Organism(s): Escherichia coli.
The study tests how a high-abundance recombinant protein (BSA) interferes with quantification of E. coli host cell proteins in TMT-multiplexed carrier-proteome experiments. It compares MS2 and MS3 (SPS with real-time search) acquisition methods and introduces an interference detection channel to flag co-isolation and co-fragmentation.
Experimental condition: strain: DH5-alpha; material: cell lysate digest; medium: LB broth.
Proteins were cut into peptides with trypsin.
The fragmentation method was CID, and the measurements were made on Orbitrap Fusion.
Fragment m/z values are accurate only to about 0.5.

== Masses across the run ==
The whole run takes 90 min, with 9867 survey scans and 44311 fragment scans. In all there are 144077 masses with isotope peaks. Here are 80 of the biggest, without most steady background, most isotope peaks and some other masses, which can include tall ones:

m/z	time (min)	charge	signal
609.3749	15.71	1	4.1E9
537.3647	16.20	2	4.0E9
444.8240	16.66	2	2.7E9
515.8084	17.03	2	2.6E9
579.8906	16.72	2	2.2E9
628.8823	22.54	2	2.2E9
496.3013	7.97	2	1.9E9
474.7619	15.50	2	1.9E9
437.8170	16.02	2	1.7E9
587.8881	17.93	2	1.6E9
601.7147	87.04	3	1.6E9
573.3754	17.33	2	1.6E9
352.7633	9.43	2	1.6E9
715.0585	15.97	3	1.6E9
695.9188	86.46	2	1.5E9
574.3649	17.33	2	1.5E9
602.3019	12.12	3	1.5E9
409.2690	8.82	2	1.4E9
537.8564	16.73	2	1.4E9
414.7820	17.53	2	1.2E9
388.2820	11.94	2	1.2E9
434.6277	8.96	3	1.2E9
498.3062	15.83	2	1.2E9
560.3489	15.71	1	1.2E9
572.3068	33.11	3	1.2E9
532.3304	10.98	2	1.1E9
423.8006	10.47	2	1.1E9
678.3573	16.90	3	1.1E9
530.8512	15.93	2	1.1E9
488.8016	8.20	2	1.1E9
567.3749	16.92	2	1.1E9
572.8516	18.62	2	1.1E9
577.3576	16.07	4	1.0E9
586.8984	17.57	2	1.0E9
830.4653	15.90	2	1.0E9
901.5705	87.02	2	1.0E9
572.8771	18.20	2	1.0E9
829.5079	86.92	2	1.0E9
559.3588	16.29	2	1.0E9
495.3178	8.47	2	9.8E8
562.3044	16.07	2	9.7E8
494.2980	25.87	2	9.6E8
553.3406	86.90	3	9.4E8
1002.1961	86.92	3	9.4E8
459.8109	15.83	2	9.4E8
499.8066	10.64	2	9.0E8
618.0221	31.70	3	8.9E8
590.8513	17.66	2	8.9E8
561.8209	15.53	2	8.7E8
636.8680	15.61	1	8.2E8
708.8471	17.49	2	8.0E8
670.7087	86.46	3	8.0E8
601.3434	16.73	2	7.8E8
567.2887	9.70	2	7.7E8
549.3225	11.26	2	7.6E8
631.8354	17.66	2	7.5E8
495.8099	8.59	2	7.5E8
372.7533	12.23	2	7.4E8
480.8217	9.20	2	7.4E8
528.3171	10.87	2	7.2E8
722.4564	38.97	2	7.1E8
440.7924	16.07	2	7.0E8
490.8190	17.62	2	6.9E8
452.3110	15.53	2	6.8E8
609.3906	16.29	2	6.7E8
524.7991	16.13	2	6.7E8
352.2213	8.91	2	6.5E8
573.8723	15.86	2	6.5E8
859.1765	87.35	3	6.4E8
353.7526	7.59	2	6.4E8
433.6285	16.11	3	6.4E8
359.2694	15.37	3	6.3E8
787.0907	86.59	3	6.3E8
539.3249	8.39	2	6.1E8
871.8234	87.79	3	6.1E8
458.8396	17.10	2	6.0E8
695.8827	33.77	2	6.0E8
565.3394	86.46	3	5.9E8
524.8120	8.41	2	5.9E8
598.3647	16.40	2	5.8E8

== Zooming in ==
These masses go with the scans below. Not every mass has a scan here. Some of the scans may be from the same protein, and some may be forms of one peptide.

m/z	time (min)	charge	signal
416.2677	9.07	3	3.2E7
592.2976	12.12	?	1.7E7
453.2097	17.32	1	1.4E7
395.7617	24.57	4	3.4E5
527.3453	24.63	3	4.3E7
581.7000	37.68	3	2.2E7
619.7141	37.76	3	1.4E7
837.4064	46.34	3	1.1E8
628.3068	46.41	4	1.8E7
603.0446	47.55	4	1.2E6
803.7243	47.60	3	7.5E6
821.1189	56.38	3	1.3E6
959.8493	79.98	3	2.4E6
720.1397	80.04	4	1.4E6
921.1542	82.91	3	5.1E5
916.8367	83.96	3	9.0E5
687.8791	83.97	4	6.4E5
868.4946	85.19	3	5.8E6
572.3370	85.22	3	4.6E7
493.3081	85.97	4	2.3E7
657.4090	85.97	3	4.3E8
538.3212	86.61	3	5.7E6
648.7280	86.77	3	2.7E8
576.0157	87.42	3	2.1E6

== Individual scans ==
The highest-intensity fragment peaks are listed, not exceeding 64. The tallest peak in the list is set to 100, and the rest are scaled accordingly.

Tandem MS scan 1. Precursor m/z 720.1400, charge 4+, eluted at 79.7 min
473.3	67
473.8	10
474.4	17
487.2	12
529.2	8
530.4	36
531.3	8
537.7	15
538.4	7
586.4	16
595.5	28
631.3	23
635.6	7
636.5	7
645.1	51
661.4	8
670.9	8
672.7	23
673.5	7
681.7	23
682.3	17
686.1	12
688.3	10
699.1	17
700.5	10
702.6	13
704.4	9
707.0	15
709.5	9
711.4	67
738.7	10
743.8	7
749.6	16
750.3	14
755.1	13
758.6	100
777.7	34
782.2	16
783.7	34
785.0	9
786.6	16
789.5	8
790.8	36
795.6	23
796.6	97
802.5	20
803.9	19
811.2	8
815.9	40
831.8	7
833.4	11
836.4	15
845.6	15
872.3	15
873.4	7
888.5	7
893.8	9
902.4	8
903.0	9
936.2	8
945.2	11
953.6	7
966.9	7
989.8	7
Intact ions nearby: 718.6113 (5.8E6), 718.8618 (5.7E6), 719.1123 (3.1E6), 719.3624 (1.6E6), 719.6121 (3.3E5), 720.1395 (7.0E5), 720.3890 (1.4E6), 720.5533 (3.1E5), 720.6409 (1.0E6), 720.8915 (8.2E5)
Likeliest peptide: [TMT6plex]-ELSSAQQTDVNLPYITADATGPK[TMT6plex] [99%]
Source protein: Chaperone protein DnaK (dnaK, P0A6Z0)
Assigned peaks: 473.3 is y2, 530.4 is y3, 631.3 is y4, 738.7 is y12^2+, 758.6 is b12^2+, 795.6 is y13^2+, 902.4 is y15^2+, 945.2 is b15^2+

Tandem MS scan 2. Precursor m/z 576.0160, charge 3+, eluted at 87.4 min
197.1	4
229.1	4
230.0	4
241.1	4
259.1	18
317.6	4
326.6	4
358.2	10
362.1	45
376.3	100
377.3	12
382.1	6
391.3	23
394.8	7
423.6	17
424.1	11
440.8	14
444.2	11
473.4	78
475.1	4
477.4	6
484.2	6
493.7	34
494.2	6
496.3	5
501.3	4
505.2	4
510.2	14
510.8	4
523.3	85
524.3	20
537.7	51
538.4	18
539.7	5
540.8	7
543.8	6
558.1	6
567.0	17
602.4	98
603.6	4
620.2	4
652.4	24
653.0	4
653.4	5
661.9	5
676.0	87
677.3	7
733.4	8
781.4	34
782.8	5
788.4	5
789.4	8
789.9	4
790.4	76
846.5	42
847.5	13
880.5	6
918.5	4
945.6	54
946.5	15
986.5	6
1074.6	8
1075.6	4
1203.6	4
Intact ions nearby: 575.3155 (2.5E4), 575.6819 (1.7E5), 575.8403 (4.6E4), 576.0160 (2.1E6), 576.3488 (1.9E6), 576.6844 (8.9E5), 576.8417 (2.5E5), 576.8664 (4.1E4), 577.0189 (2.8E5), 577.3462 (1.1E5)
Likeliest peptide: [TMT6plex]-LINYLVEEFK[TMT6plex] [99%]
Source protein: Chaperone protein DnaK (dnaK, P0A6Z0)
Assigned peaks: 358.2 is y1-H2O or b4-H2O^2+, 376.3 is y1, 377.3 is y1 isotope, 391.3 is y4^2+, 423.6 is b5^2+, 440.8 is y5^2+, 473.4 is b6^2+, 523.3 is y2, 524.3 is y2 isotope, 537.7 is b7^2+, 602.4 is b8^2+, 652.4 is y3, 676.0 is b9^2+, 733.4 is b4, 781.4 is y4, 846.5 is b5, 847.5 is b5 isotope, 880.5 is y5, 945.6 is b6, 946.5 is b6 isotope, 1074.6 is b7, 1075.6 is b7 isotope, 1203.6 is b8

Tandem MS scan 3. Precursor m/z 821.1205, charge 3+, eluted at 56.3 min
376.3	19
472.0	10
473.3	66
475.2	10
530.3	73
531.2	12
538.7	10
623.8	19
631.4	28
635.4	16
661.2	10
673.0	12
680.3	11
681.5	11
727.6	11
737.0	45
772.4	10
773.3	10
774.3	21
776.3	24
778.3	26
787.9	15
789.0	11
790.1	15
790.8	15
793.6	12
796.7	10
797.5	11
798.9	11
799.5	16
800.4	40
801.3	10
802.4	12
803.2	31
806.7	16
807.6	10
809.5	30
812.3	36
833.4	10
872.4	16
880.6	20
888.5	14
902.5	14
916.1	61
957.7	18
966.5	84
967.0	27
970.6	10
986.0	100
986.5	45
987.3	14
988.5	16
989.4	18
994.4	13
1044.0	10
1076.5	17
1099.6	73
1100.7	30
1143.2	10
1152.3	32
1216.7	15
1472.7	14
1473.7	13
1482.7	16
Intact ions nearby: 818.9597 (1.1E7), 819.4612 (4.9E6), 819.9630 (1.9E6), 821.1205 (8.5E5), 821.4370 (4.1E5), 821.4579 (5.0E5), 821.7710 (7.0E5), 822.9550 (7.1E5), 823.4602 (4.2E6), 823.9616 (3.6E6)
Relative to scan 1, the neutral mass is about 416.19 Da lighter. The peaks in common include that scan's y2, y3, y4 and y15^2+. Moved by the same mass, divided by the ion's charge: scan 1's b15^2+ to 737.0 (b11^2+ here).
Likeliest peptide: [TMT6plex]-AQQTDVNLPYITADATGPK[TMT6plex] [99%]
Source protein: Chaperone protein DnaK (dnaK, P0A6Z0)
Assigned peaks: 376.3 is y1, 473.3 is y2, 530.3 is y3, 531.2 is y3 isotope, 631.4 is y4, 673.0 is y11-H2O^2+, 680.3 is b10^2+, 737.0 is b11^2+, 778.3 is b12-H2O^2+, 800.4 is y6-NH3, 801.3 is y6-NH3 isotope, 872.4 is b6, 880.6 is b14^2+, 888.5 is y7, 902.5 is y15^2+, 916.1 is b15^2+, 966.5 is b16^2+, 986.0 is b17-H2O^2+, 986.5 is b7, 989.4 is y8, 1044.0 is b18^2+, 1099.6 is b8, 1100.7 is b8 isotope, 1472.7 is b11, 1473.7 is b11 isotope

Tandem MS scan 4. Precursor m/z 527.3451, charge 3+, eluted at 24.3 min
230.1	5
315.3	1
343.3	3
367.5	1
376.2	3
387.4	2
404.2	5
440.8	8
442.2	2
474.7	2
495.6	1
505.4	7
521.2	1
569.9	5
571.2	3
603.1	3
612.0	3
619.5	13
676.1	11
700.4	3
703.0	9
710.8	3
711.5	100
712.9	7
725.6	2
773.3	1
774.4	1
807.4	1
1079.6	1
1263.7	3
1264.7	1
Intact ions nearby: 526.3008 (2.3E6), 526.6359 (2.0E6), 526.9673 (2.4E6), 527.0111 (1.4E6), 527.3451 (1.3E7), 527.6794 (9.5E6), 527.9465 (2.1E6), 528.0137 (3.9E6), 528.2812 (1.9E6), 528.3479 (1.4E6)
Likeliest peptide: [TMT6plex]-LVEEFK[TMT6plex]K[TMT6plex] [99%]
Source protein: Chaperone protein DnaK (dnaK, P0A6Z0)
Assigned peaks: 343.3 is b1, 376.2 is y1, 440.8 is y3^2+, 442.2 is b2, 505.4 is y4^2+, 569.9 is y5^2+, 571.2 is b3, 603.1 is b6^2+, 619.5 is y6^2+, 700.4 is b4

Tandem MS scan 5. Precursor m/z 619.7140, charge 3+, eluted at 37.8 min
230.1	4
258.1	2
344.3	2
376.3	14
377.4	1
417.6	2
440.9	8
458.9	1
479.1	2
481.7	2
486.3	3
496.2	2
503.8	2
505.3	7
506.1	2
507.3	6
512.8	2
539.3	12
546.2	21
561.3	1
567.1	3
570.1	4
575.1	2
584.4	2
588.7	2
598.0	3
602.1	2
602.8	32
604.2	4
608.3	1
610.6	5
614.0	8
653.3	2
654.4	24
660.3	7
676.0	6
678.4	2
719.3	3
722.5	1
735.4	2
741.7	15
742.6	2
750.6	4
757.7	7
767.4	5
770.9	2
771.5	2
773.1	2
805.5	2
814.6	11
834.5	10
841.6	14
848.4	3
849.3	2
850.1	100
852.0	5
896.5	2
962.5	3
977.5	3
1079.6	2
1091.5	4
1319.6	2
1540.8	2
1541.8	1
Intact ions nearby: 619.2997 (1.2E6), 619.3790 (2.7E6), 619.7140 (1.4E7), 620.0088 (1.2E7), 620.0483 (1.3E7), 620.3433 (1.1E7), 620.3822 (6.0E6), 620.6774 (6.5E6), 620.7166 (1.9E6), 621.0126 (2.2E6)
Against scan 4, this peptide measures about 277.11 Da heavier. The peaks in common include scan 4's y1, y3^2+ and y5^2+. Shifted by that mass, divided by the ion's charge: that scan's b2 to 719.3 (b4 here), b3 to 848.4 (b5 here), b4 to 977.5 (b6 here), b6^2+ to 741.7 (b8^2+ here), y6^2+ to 757.7 (y8^2+ here).
Likeliest peptide: [TMT6plex]-NYLVEEFK[TMT6plex]K[TMT6plex] [99%]
Source protein: Chaperone protein DnaK (dnaK, P0A6Z0)
Assigned peaks: 376.3 is y1, 377.4 is y1 isotope, 440.9 is y3^2+, 507.3 is b2, 570.1 is y5^2+, 610.6 is y6-H2O^2+, 614.0 is precursor-H2O^3+, 676.0 is y7^2+, 719.3 is b4, 741.7 is b8^2+, 757.7 is y8^2+, 848.4 is b5, 977.5 is b6

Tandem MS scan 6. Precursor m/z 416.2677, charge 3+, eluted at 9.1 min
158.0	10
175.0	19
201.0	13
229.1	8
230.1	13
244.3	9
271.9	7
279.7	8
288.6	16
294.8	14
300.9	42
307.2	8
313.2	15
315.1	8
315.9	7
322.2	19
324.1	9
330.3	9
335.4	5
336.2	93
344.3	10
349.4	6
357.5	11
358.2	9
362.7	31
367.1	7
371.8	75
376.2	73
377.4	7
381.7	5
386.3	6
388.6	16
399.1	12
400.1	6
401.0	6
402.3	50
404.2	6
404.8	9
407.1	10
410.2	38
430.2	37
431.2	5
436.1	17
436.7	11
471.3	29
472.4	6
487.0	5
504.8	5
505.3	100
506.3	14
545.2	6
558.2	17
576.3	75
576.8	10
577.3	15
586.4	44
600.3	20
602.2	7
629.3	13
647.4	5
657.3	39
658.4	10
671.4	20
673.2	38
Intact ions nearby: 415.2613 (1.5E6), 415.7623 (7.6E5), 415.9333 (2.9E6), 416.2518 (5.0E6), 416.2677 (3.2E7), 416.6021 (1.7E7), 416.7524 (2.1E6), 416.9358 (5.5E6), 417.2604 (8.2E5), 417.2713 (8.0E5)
Likeliest peptide: LK[TMT6plex]EAAEK[TMT6plex] [90%]
Source protein: Chaperone protein DnaK (dnaK, P0A6Z0)
Assigned peaks: 300.9 is b3^2+, 324.1 is y4^2+, 336.2 is b4^2+, 362.7 is b5-H2O^2+, 371.8 is b5^2+, 376.2 is y1, 377.4 is y1 isotope, 388.6 is y5^2+, 410.2 is precursor-H2O^3+, 436.1 is b6^2+, 471.3 is b2, 472.4 is b2 isotope, 505.3 is y2, 506.3 is y2 isotope, 576.3 is y3, 600.3 is b3, 647.4 is y4, 671.4 is b4

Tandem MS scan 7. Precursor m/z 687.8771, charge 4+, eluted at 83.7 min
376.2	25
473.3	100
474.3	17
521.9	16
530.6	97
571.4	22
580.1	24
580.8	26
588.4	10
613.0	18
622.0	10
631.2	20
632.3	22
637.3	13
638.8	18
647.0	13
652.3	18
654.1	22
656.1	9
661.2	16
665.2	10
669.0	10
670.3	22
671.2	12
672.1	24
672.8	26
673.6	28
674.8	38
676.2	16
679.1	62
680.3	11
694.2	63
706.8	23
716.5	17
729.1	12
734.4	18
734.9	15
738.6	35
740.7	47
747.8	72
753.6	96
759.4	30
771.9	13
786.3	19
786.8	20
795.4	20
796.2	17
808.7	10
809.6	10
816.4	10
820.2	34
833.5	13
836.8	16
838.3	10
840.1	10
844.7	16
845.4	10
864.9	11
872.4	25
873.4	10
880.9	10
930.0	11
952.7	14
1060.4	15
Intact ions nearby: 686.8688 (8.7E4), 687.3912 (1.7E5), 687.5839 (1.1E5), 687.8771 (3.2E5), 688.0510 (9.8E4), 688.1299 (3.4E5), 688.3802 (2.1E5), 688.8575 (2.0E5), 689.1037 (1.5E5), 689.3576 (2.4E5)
Relative to scan 1, this peptide measures about 129.05 Da lighter. The peaks in common include scan 1's y2, y4, y12^2+ and y13^2+. Moved by the same mass, divided by the ion's charge: that scan's b12^2+ to 694.2 (b11^2+ here).
Likeliest peptide: [TMT6plex]-LSSAQQTDVNLPYITADATGPK[TMT6plex] [90%]
Source protein: Chaperone protein DnaK (dnaK, P0A6Z0)
Assigned peaks: 376.2 is y1, 473.3 is y2, 474.3 is y2 isotope, 588.4 is b4, 631.2 is y4, 694.2 is b11^2+, 716.5 is b5, 738.6 is y12^2+, 795.4 is y13^2+, 1060.4 is b8

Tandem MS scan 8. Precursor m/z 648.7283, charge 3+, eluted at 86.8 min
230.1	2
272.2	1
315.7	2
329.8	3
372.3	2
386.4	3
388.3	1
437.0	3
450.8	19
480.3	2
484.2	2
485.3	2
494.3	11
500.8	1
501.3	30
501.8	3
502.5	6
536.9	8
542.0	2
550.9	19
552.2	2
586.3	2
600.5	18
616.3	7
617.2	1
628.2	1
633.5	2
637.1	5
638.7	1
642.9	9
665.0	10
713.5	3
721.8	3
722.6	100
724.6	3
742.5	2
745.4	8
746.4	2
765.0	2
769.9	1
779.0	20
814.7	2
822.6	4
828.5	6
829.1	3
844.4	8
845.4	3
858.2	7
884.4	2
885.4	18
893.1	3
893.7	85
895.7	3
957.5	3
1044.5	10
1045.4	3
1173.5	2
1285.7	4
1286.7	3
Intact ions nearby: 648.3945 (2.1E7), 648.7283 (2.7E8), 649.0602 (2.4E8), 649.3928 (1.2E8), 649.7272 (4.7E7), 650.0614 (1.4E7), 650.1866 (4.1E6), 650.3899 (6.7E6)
Likeliest peptide: [TMT6plex]-AK[TMT6plex]LESLVEDLVNR [99%]
Source protein: Chaperone protein DnaK (dnaK, P0A6Z0)
Assigned peaks: 329.8 is b2^2+, 386.4 is b3^2+, 450.8 is b4^2+, 484.2 is y4-NH3, 494.3 is b5^2+, 501.3 is y4, 550.9 is b6^2+, 600.5 is b7^2+, 616.3 is y5, 617.2 is y5 isotope, 642.9 is precursor-H2O^3+, 665.0 is b8^2+, 713.5 is b9-H2O^2+, 722.6 is b9^2+, 745.4 is y6, 746.4 is y6 isotope, 779.0 is b10^2+, 822.6 is y12^2+, 828.5 is b11^2+, 844.4 is y7, 845.4 is y7 isotope, 885.4 is b12^2+, 957.5 is y8, 1044.5 is y9, 1045.4 is y9 isotope, 1173.5 is y10

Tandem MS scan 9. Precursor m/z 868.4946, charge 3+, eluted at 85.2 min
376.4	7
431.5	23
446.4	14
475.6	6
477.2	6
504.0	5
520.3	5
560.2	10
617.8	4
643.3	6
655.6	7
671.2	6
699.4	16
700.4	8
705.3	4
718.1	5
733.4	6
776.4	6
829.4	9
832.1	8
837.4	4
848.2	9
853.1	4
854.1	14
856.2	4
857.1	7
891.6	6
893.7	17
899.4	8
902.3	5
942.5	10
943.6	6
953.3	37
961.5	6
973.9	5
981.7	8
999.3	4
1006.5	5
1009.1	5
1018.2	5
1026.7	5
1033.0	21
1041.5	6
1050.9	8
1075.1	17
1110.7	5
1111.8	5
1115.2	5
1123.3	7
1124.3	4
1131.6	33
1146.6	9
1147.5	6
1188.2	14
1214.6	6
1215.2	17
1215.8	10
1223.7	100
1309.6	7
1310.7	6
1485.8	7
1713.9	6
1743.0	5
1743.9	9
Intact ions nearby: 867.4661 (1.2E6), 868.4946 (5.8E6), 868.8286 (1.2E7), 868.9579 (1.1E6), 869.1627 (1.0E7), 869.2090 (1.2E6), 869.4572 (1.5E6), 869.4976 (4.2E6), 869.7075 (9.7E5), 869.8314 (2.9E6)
Likeliest peptide: [TMT6plex]-IINEPTAAALAYGLDK[TMT6plex]GTGNR [99%]
Source protein: Chaperone protein DnaK (dnaK, P0A6Z0)
Assigned peaks: 431.5 is y6^2+ or y10-H2O^3+, 655.6 is y10^2+, 699.4 is b4, 700.4 is b4 isotope, 854.1 is y15^2+, 953.3 is y17^2+, 1041.5 is b16-H2O^2+, 1075.1 is y19^2+, 1110.7 is b9, 1131.6 is y20^2+, 1146.6 is y9, 1147.5 is y9 isotope, 1215.2 is b20^2+, 1223.7 is b10, 1309.6 is y10, 1310.7 is y10 isotope, 1743.0 is b15

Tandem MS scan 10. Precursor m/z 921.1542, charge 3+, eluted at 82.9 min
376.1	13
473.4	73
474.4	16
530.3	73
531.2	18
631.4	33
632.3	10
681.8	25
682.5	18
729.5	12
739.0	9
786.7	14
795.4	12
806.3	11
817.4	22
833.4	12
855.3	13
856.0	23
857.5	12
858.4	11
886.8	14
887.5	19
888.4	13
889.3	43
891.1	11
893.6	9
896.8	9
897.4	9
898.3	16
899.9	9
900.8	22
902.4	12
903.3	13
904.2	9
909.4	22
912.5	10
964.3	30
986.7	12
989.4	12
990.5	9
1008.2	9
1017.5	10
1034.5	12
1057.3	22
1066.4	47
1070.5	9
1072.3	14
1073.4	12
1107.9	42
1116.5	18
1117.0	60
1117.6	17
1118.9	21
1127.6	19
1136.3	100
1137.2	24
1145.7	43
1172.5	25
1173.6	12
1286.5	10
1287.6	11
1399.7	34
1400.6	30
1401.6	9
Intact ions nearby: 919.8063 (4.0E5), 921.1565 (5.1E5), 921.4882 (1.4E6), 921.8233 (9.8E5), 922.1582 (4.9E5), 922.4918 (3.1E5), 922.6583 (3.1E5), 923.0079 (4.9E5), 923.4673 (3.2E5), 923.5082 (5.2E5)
Relative to scan 7, this peptide measures about 12.96 Da heavier. The peaks in common include that scan's y1, y2, y4 and y13^2+.
Likeliest peptide: IELSSAQQTDVNLPYITADATGPK[TMT6plex] [99%]
Source protein: Chaperone protein DnaK (dnaK, P0A6Z0)
Assigned peaks: 376.1 is y1, 473.4 is y2, 474.4 is y2 isotope, 530.3 is y3, 531.2 is y3 isotope, 631.4 is y4, 632.3 is y4 isotope, 681.8 is y11^2+, 729.5 is b7 or y12-H2O^2+, 795.4 is y13^2+, 817.4 is y6, 857.5 is b8, 893.6 is y15-H2O^2+, 902.4 is y15^2+, 989.4 is y8, 990.5 is y8 isotope, 1008.2 is y17-H2O^2+, 1017.5 is y17^2+, 1057.3 is b20-H2O^2+, 1066.4 is b20^2+, 1116.5 is b21^2+ or y19^2+, 1136.3 is b22-H2O^2+, 1172.5 is b11, 1173.6 is b11 isotope, 1286.5 is b12, 1399.7 is b13, 1400.6 is b13 isotope

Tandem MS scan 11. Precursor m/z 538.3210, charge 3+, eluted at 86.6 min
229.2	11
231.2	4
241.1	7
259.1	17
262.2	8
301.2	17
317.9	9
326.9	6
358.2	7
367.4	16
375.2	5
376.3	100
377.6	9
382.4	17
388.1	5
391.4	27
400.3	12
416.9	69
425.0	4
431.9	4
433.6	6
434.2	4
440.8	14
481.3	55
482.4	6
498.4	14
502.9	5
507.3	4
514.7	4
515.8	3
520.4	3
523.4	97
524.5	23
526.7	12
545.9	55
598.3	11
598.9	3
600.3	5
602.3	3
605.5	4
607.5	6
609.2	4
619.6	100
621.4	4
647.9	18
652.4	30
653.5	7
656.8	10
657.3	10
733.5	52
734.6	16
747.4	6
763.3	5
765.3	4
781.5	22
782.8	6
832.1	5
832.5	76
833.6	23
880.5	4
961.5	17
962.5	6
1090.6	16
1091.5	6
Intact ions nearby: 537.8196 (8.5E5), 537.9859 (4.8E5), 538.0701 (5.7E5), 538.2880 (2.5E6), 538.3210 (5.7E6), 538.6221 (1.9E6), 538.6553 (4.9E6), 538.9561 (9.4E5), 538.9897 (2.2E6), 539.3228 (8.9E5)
Relative to scan 2, this peptide measures about 113.08 Da lighter. The peaks in common include that scan's y1, y2, y3, y4, y4^2+, y5 and y5^2+. Shifted by that mass, divided by the ion's charge: that scan's b5 to 733.5 (b4 here), b5^2+ to 367.4 (b4^2+ here), b6 to 832.5 (b5 here), b6^2+ to 416.9 (b5^2+ here), b7 to 961.5 (b6 here).
Likeliest peptide: [TMT6plex]-INYLVEEFK[TMT6plex] [99%]
Source protein: Chaperone protein DnaK (dnaK, P0A6Z0)
Assigned peaks: 229.2 is b2^2+, 262.2 is y2^2+, 326.9 is y3^2+, 367.4 is b4^2+, 376.3 is y1, 382.4 is y4-H2O^2+, 391.4 is y4^2+, 416.9 is b5^2+, 440.8 is y5^2+, 481.3 is b6^2+, 523.4 is y2, 524.5 is y2 isotope, 545.9 is b7^2+, 602.3 is b3-H2O, 619.6 is b8^2+, 652.4 is y3, 653.5 is y3 isotope, 733.5 is b4, 734.6 is b4 isotope, 781.5 is y4, 832.5 is b5, 833.6 is b5 isotope, 880.5 is y5, 961.5 is b6, 962.5 is b6 isotope, 1090.6 is b7, 1091.5 is b7 isotope

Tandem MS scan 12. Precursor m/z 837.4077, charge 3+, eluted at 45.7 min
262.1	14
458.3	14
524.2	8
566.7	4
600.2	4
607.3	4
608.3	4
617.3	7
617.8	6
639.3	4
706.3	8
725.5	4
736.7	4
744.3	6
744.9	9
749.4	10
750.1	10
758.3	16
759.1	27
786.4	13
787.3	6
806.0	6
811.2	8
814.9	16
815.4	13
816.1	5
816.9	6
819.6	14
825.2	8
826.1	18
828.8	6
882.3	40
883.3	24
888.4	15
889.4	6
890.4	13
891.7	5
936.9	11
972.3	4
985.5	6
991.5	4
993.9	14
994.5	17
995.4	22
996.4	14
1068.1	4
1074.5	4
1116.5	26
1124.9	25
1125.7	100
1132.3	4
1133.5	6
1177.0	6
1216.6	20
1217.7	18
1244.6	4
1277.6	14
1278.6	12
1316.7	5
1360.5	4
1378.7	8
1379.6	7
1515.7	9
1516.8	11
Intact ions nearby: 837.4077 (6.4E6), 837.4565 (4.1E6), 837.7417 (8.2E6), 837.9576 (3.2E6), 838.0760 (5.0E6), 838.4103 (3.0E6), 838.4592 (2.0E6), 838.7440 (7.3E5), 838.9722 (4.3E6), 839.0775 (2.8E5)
Likeliest peptide: [TMT6plex]-TFEVLATNGDTHLGGEDFDSR [99%]
Source protein: Chaperone protein DnaK (dnaK, P0A6Z0)
Assigned peaks: 262.1 is y2, 524.2 is y4, 566.7 is y10^2+, 607.3 is b3, 617.3 is y11^2+, 706.3 is b4, 749.4 is b12-H2O^2+, 758.3 is b12^2+, 806.0 is b13-H2O^2+, 814.9 is b13^2+, 819.6 is b5, 825.2 is y7, 882.3 is y8, 883.3 is y8 isotope, 890.4 is b6, 936.9 is b16^2+, 991.5 is b7, 993.9 is b17^2+, 995.4 is y9, 996.4 is y9 isotope, 1124.9 is b19^2+, 1277.6 is b10, 1278.6 is b10 isotope, 1378.7 is b11, 1379.6 is b11 isotope, 1515.7 is b12

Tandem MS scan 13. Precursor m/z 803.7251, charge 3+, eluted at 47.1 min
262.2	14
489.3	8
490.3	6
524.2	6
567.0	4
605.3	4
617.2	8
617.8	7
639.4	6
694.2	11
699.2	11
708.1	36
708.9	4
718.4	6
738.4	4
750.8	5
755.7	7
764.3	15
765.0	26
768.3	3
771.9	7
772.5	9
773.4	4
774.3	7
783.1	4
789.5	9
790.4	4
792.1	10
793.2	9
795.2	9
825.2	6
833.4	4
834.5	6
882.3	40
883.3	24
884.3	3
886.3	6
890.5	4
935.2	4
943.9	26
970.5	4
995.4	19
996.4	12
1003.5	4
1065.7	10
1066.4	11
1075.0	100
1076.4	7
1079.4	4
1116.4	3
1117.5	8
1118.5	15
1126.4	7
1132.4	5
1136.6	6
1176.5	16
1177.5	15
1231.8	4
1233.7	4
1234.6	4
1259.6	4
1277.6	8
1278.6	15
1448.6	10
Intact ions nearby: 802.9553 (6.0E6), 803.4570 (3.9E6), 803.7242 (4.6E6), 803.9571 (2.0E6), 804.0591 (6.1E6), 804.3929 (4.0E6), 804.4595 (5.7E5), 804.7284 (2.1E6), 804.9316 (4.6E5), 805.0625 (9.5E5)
Compared with scan 12, this peptide measures about 101.05 Da lighter. Recurring here: that scan's y2, y4, y7, y8, y9, y10^2+ and y11^2+. Shifted by that mass: scan 12's b4 to 605.3 (b3 here), b5 to 718.4 (b4 here), b6 to 789.5 (b5 here), b7 to 890.5 (b6 here), b10 to 1176.5 (b9 here).
Likeliest peptide: [TMT6plex]-FEVLATNGDTHLGGEDFDSR [99%]
Source protein: Chaperone protein DnaK (dnaK, P0A6Z0)
Assigned peaks: 262.2 is y2, 524.2 is y4, 567.0 is y10^2+, 605.3 is b3, 617.2 is y11^2+, 694.2 is y13-H2O^2+, 708.1 is b11^2+, 718.4 is b4, 764.3 is b12^2+, 768.3 is y6, 789.5 is b5, 790.4 is b5 isotope, 825.2 is y7, 882.3 is y8, 883.3 is y8 isotope, 890.5 is b6, 995.4 is y9, 996.4 is y9 isotope, 1065.7 is b18-H2O^2+, 1075.0 is b18^2+, 1118.5 is b19^2+, 1132.4 is y10, 1176.5 is b9, 1177.5 is b9 isotope, 1259.6 is b10-H2O, 1277.6 is b10

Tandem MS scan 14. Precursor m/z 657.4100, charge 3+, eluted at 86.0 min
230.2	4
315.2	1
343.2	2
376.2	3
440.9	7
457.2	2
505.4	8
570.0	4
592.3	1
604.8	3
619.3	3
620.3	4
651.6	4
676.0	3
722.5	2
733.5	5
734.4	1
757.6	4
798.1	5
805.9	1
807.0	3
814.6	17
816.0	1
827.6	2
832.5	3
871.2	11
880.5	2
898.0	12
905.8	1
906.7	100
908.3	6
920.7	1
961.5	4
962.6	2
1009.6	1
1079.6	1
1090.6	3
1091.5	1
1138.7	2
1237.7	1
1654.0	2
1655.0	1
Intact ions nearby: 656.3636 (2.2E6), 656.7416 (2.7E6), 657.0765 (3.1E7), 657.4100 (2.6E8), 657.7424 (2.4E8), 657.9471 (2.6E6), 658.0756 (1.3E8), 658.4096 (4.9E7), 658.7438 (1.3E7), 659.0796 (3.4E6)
Against scan 5, this peptide measures about 113.09 Da heavier. Recurring here: scan 5's y1, y3^2+, y5^2+, y7^2+ and y8^2+. Moved by the same mass, divided by the ion's charge: scan 5's b2 to 620.3 (b3 here), b4 to 832.5 (b5 here), b5 to 961.5 (b6 here), b6 to 1090.6 (b7 here), b8^2+ to 798.1 (b9^2+ here).
Likeliest peptide: [TMT6plex]-INYLVEEFK[TMT6plex]K[TMT6plex] [99%]
Source protein: Chaperone protein DnaK (dnaK, P0A6Z0)
Assigned peaks: 343.2 is b1, 376.2 is y1, 440.9 is y3^2+, 457.2 is b2, 505.4 is y4^2+ or y8^3+, 570.0 is y5^2+, 620.3 is b3, 651.6 is precursor-H2O^3+, 676.0 is y7^2+, 757.6 is y8^2+, 798.1 is b9^2+, 814.6 is y9^2+, 832.5 is b5, 880.5 is y3, 961.5 is b6, 962.6 is b6 isotope, 1009.6 is y4, 1090.6 is b7, 1091.5 is b7 isotope, 1138.7 is y5

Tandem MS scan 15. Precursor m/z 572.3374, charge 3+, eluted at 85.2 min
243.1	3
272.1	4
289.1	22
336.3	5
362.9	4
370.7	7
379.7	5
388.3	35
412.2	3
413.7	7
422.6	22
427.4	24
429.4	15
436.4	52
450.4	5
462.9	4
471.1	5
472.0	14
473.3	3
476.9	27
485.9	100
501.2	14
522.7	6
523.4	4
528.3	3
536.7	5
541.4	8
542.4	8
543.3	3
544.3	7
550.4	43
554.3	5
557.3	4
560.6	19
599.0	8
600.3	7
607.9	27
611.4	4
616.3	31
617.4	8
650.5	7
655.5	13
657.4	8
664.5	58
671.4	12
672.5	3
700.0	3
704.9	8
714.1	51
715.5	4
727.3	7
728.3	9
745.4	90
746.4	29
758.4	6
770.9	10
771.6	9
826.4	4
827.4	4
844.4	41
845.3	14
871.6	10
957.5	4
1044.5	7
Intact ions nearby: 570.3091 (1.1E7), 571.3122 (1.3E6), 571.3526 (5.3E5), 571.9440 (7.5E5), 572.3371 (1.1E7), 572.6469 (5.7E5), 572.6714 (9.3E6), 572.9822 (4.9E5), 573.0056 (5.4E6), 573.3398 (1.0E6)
Compared with scan 8, the neutral mass is about 229.17 Da lighter. Recurring here: that scan's y4, y5, y6, y7, y8 and y9. Moved by the same mass, divided by the ion's charge: scan 8's b4^2+ to 336.3, b5^2+ to 379.7, b6^2+ to 436.4, b7^2+ to 485.9, b8^2+ to 550.4.
Likeliest peptide: AK[TMT6plex]LESLVEDLVNR [98%]
Source protein: Chaperone protein DnaK (dnaK, P0A6Z0)
Assigned peaks: 289.1 is y2, 336.3 is b4^2+, 379.7 is b5^2+, 388.3 is y3, 412.2 is b2-NH3, 422.6 is y7^2+, 427.4 is b6-H2O^2+, 429.4 is b2, 436.4 is b6^2+, 476.9 is b7-H2O^2+, 485.9 is b7^2+, 501.2 is y4, 522.7 is y9^2+, 541.4 is b8-H2O^2+, 550.4 is b8^2+, 607.9 is b9^2+, 616.3 is y5, 617.4 is y5 isotope, 655.5 is b10-H2O^2+, 664.5 is b10^2+, 671.4 is b4, 672.5 is b4 isotope, 714.1 is b11^2+, 727.3 is y6-H2O, 728.3 is y6-NH3, 745.4 is y6, 746.4 is y6 isotope, 758.4 is b5, 770.9 is b12^2+, 826.4 is y7-H2O, 844.4 is y7, 845.3 is y7 isotope, 871.6 is b6, 957.5 is y8, 1044.5 is y9

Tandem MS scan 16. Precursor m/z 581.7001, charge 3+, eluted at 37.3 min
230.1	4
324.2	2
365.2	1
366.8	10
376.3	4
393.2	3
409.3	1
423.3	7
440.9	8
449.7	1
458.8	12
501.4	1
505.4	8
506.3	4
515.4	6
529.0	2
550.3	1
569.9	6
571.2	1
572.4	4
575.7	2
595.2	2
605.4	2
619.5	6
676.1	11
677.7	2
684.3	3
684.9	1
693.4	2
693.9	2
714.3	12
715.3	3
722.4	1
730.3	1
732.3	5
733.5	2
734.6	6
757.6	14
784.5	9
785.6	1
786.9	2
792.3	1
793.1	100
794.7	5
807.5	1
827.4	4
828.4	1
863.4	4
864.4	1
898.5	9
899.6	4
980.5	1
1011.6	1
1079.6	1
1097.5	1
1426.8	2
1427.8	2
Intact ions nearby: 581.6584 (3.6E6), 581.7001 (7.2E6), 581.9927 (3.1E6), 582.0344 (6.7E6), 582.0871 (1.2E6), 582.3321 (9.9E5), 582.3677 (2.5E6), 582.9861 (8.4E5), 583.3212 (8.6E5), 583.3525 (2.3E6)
Relative to scan 5, this peptide measures about 114.04 Da lighter. Shared peaks include scan 5's y1, y3^2+, y5^2+ and y7^2+. Moved by the same mass, divided by the ion's charge: scan 5's b2 to 393.2 (b1 here), b4 to 605.4 (b3 here), b5 to 734.6 (b4 here), b6 to 863.4 (b5 here), b8^2+ to 684.3 (b7^2+ here).
Likeliest peptide: [TMT6plex]-YLVEEFK[TMT6plex]K[TMT6plex] [99%]
Source protein: Chaperone protein DnaK (dnaK, P0A6Z0)
Assigned peaks: 376.3 is y1, 393.2 is b1, 423.3 is b5-H2O^2+, 440.9 is y3^2+, 505.4 is y4^2+, 569.9 is y5^2+, 575.7 is precursor-H2O^3+, 605.4 is b3, 619.5 is y6^2+, 676.1 is y7^2+, 684.3 is b7^2+, 734.6 is b4, 863.4 is b5, 864.4 is b5 isotope

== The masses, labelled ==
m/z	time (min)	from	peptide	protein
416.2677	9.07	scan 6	LK[TMT6plex]EAAEK[TMT6plex]	dnaK
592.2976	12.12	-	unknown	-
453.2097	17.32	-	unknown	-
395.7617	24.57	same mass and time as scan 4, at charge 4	[TMT6plex]-LVEEFK[TMT6plex]K[TMT6plex]	dnaK
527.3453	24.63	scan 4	[TMT6plex]-LVEEFK[TMT6plex]K[TMT6plex]	dnaK
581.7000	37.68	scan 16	[TMT6plex]-YLVEEFK[TMT6plex]K[TMT6plex]	dnaK
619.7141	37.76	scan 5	[TMT6plex]-NYLVEEFK[TMT6plex]K[TMT6plex]	dnaK
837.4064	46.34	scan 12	[TMT6plex]-TFEVLATNGDTHLGGEDFDSR	dnaK
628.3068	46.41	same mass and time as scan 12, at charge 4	[TMT6plex]-TFEVLATNGDTHLGGEDFDSR	dnaK
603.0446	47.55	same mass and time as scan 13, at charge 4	[TMT6plex]-FEVLATNGDTHLGGEDFDSR	dnaK
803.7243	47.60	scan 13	[TMT6plex]-FEVLATNGDTHLGGEDFDSR	dnaK
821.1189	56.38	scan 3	[TMT6plex]-AQQTDVNLPYITADATGPK[TMT6plex]	dnaK
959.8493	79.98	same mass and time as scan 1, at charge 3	[TMT6plex]-ELSSAQQTDVNLPYITADATGPK[TMT6plex]	dnaK
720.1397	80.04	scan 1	[TMT6plex]-ELSSAQQTDVNLPYITADATGPK[TMT6plex]	dnaK
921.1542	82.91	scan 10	IELSSAQQTDVNLPYITADATGPK[TMT6plex]	dnaK
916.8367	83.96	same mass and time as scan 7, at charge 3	[TMT6plex]-LSSAQQTDVNLPYITADATGPK[TMT6plex]	dnaK
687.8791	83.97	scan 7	[TMT6plex]-LSSAQQTDVNLPYITADATGPK[TMT6plex]	dnaK
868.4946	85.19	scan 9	[TMT6plex]-IINEPTAAALAYGLDK[TMT6plex]GTGNR	dnaK
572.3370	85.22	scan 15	AK[TMT6plex]LESLVEDLVNR	dnaK
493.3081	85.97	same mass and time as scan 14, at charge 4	[TMT6plex]-INYLVEEFK[TMT6plex]K[TMT6plex]	dnaK
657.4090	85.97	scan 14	[TMT6plex]-INYLVEEFK[TMT6plex]K[TMT6plex]	dnaK
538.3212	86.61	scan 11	[TMT6plex]-INYLVEEFK[TMT6plex]	dnaK
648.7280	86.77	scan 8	[TMT6plex]-AK[TMT6plex]LESLVEDLVNR	dnaK
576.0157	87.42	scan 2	[TMT6plex]-LINYLVEEFK[TMT6plex]	dnaK

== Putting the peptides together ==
- Scans 1, 2, 3, 4, 5, 6, 7, 8, 9, 10, 11, 12, 13, 14, 15 and 16: 15 peptides of Chaperone protein DnaK (dnaK, P0A6Z0). These scans cover residues 168-188, 215-246, 262-268, 271-294 and 303-315 of its 638 residues.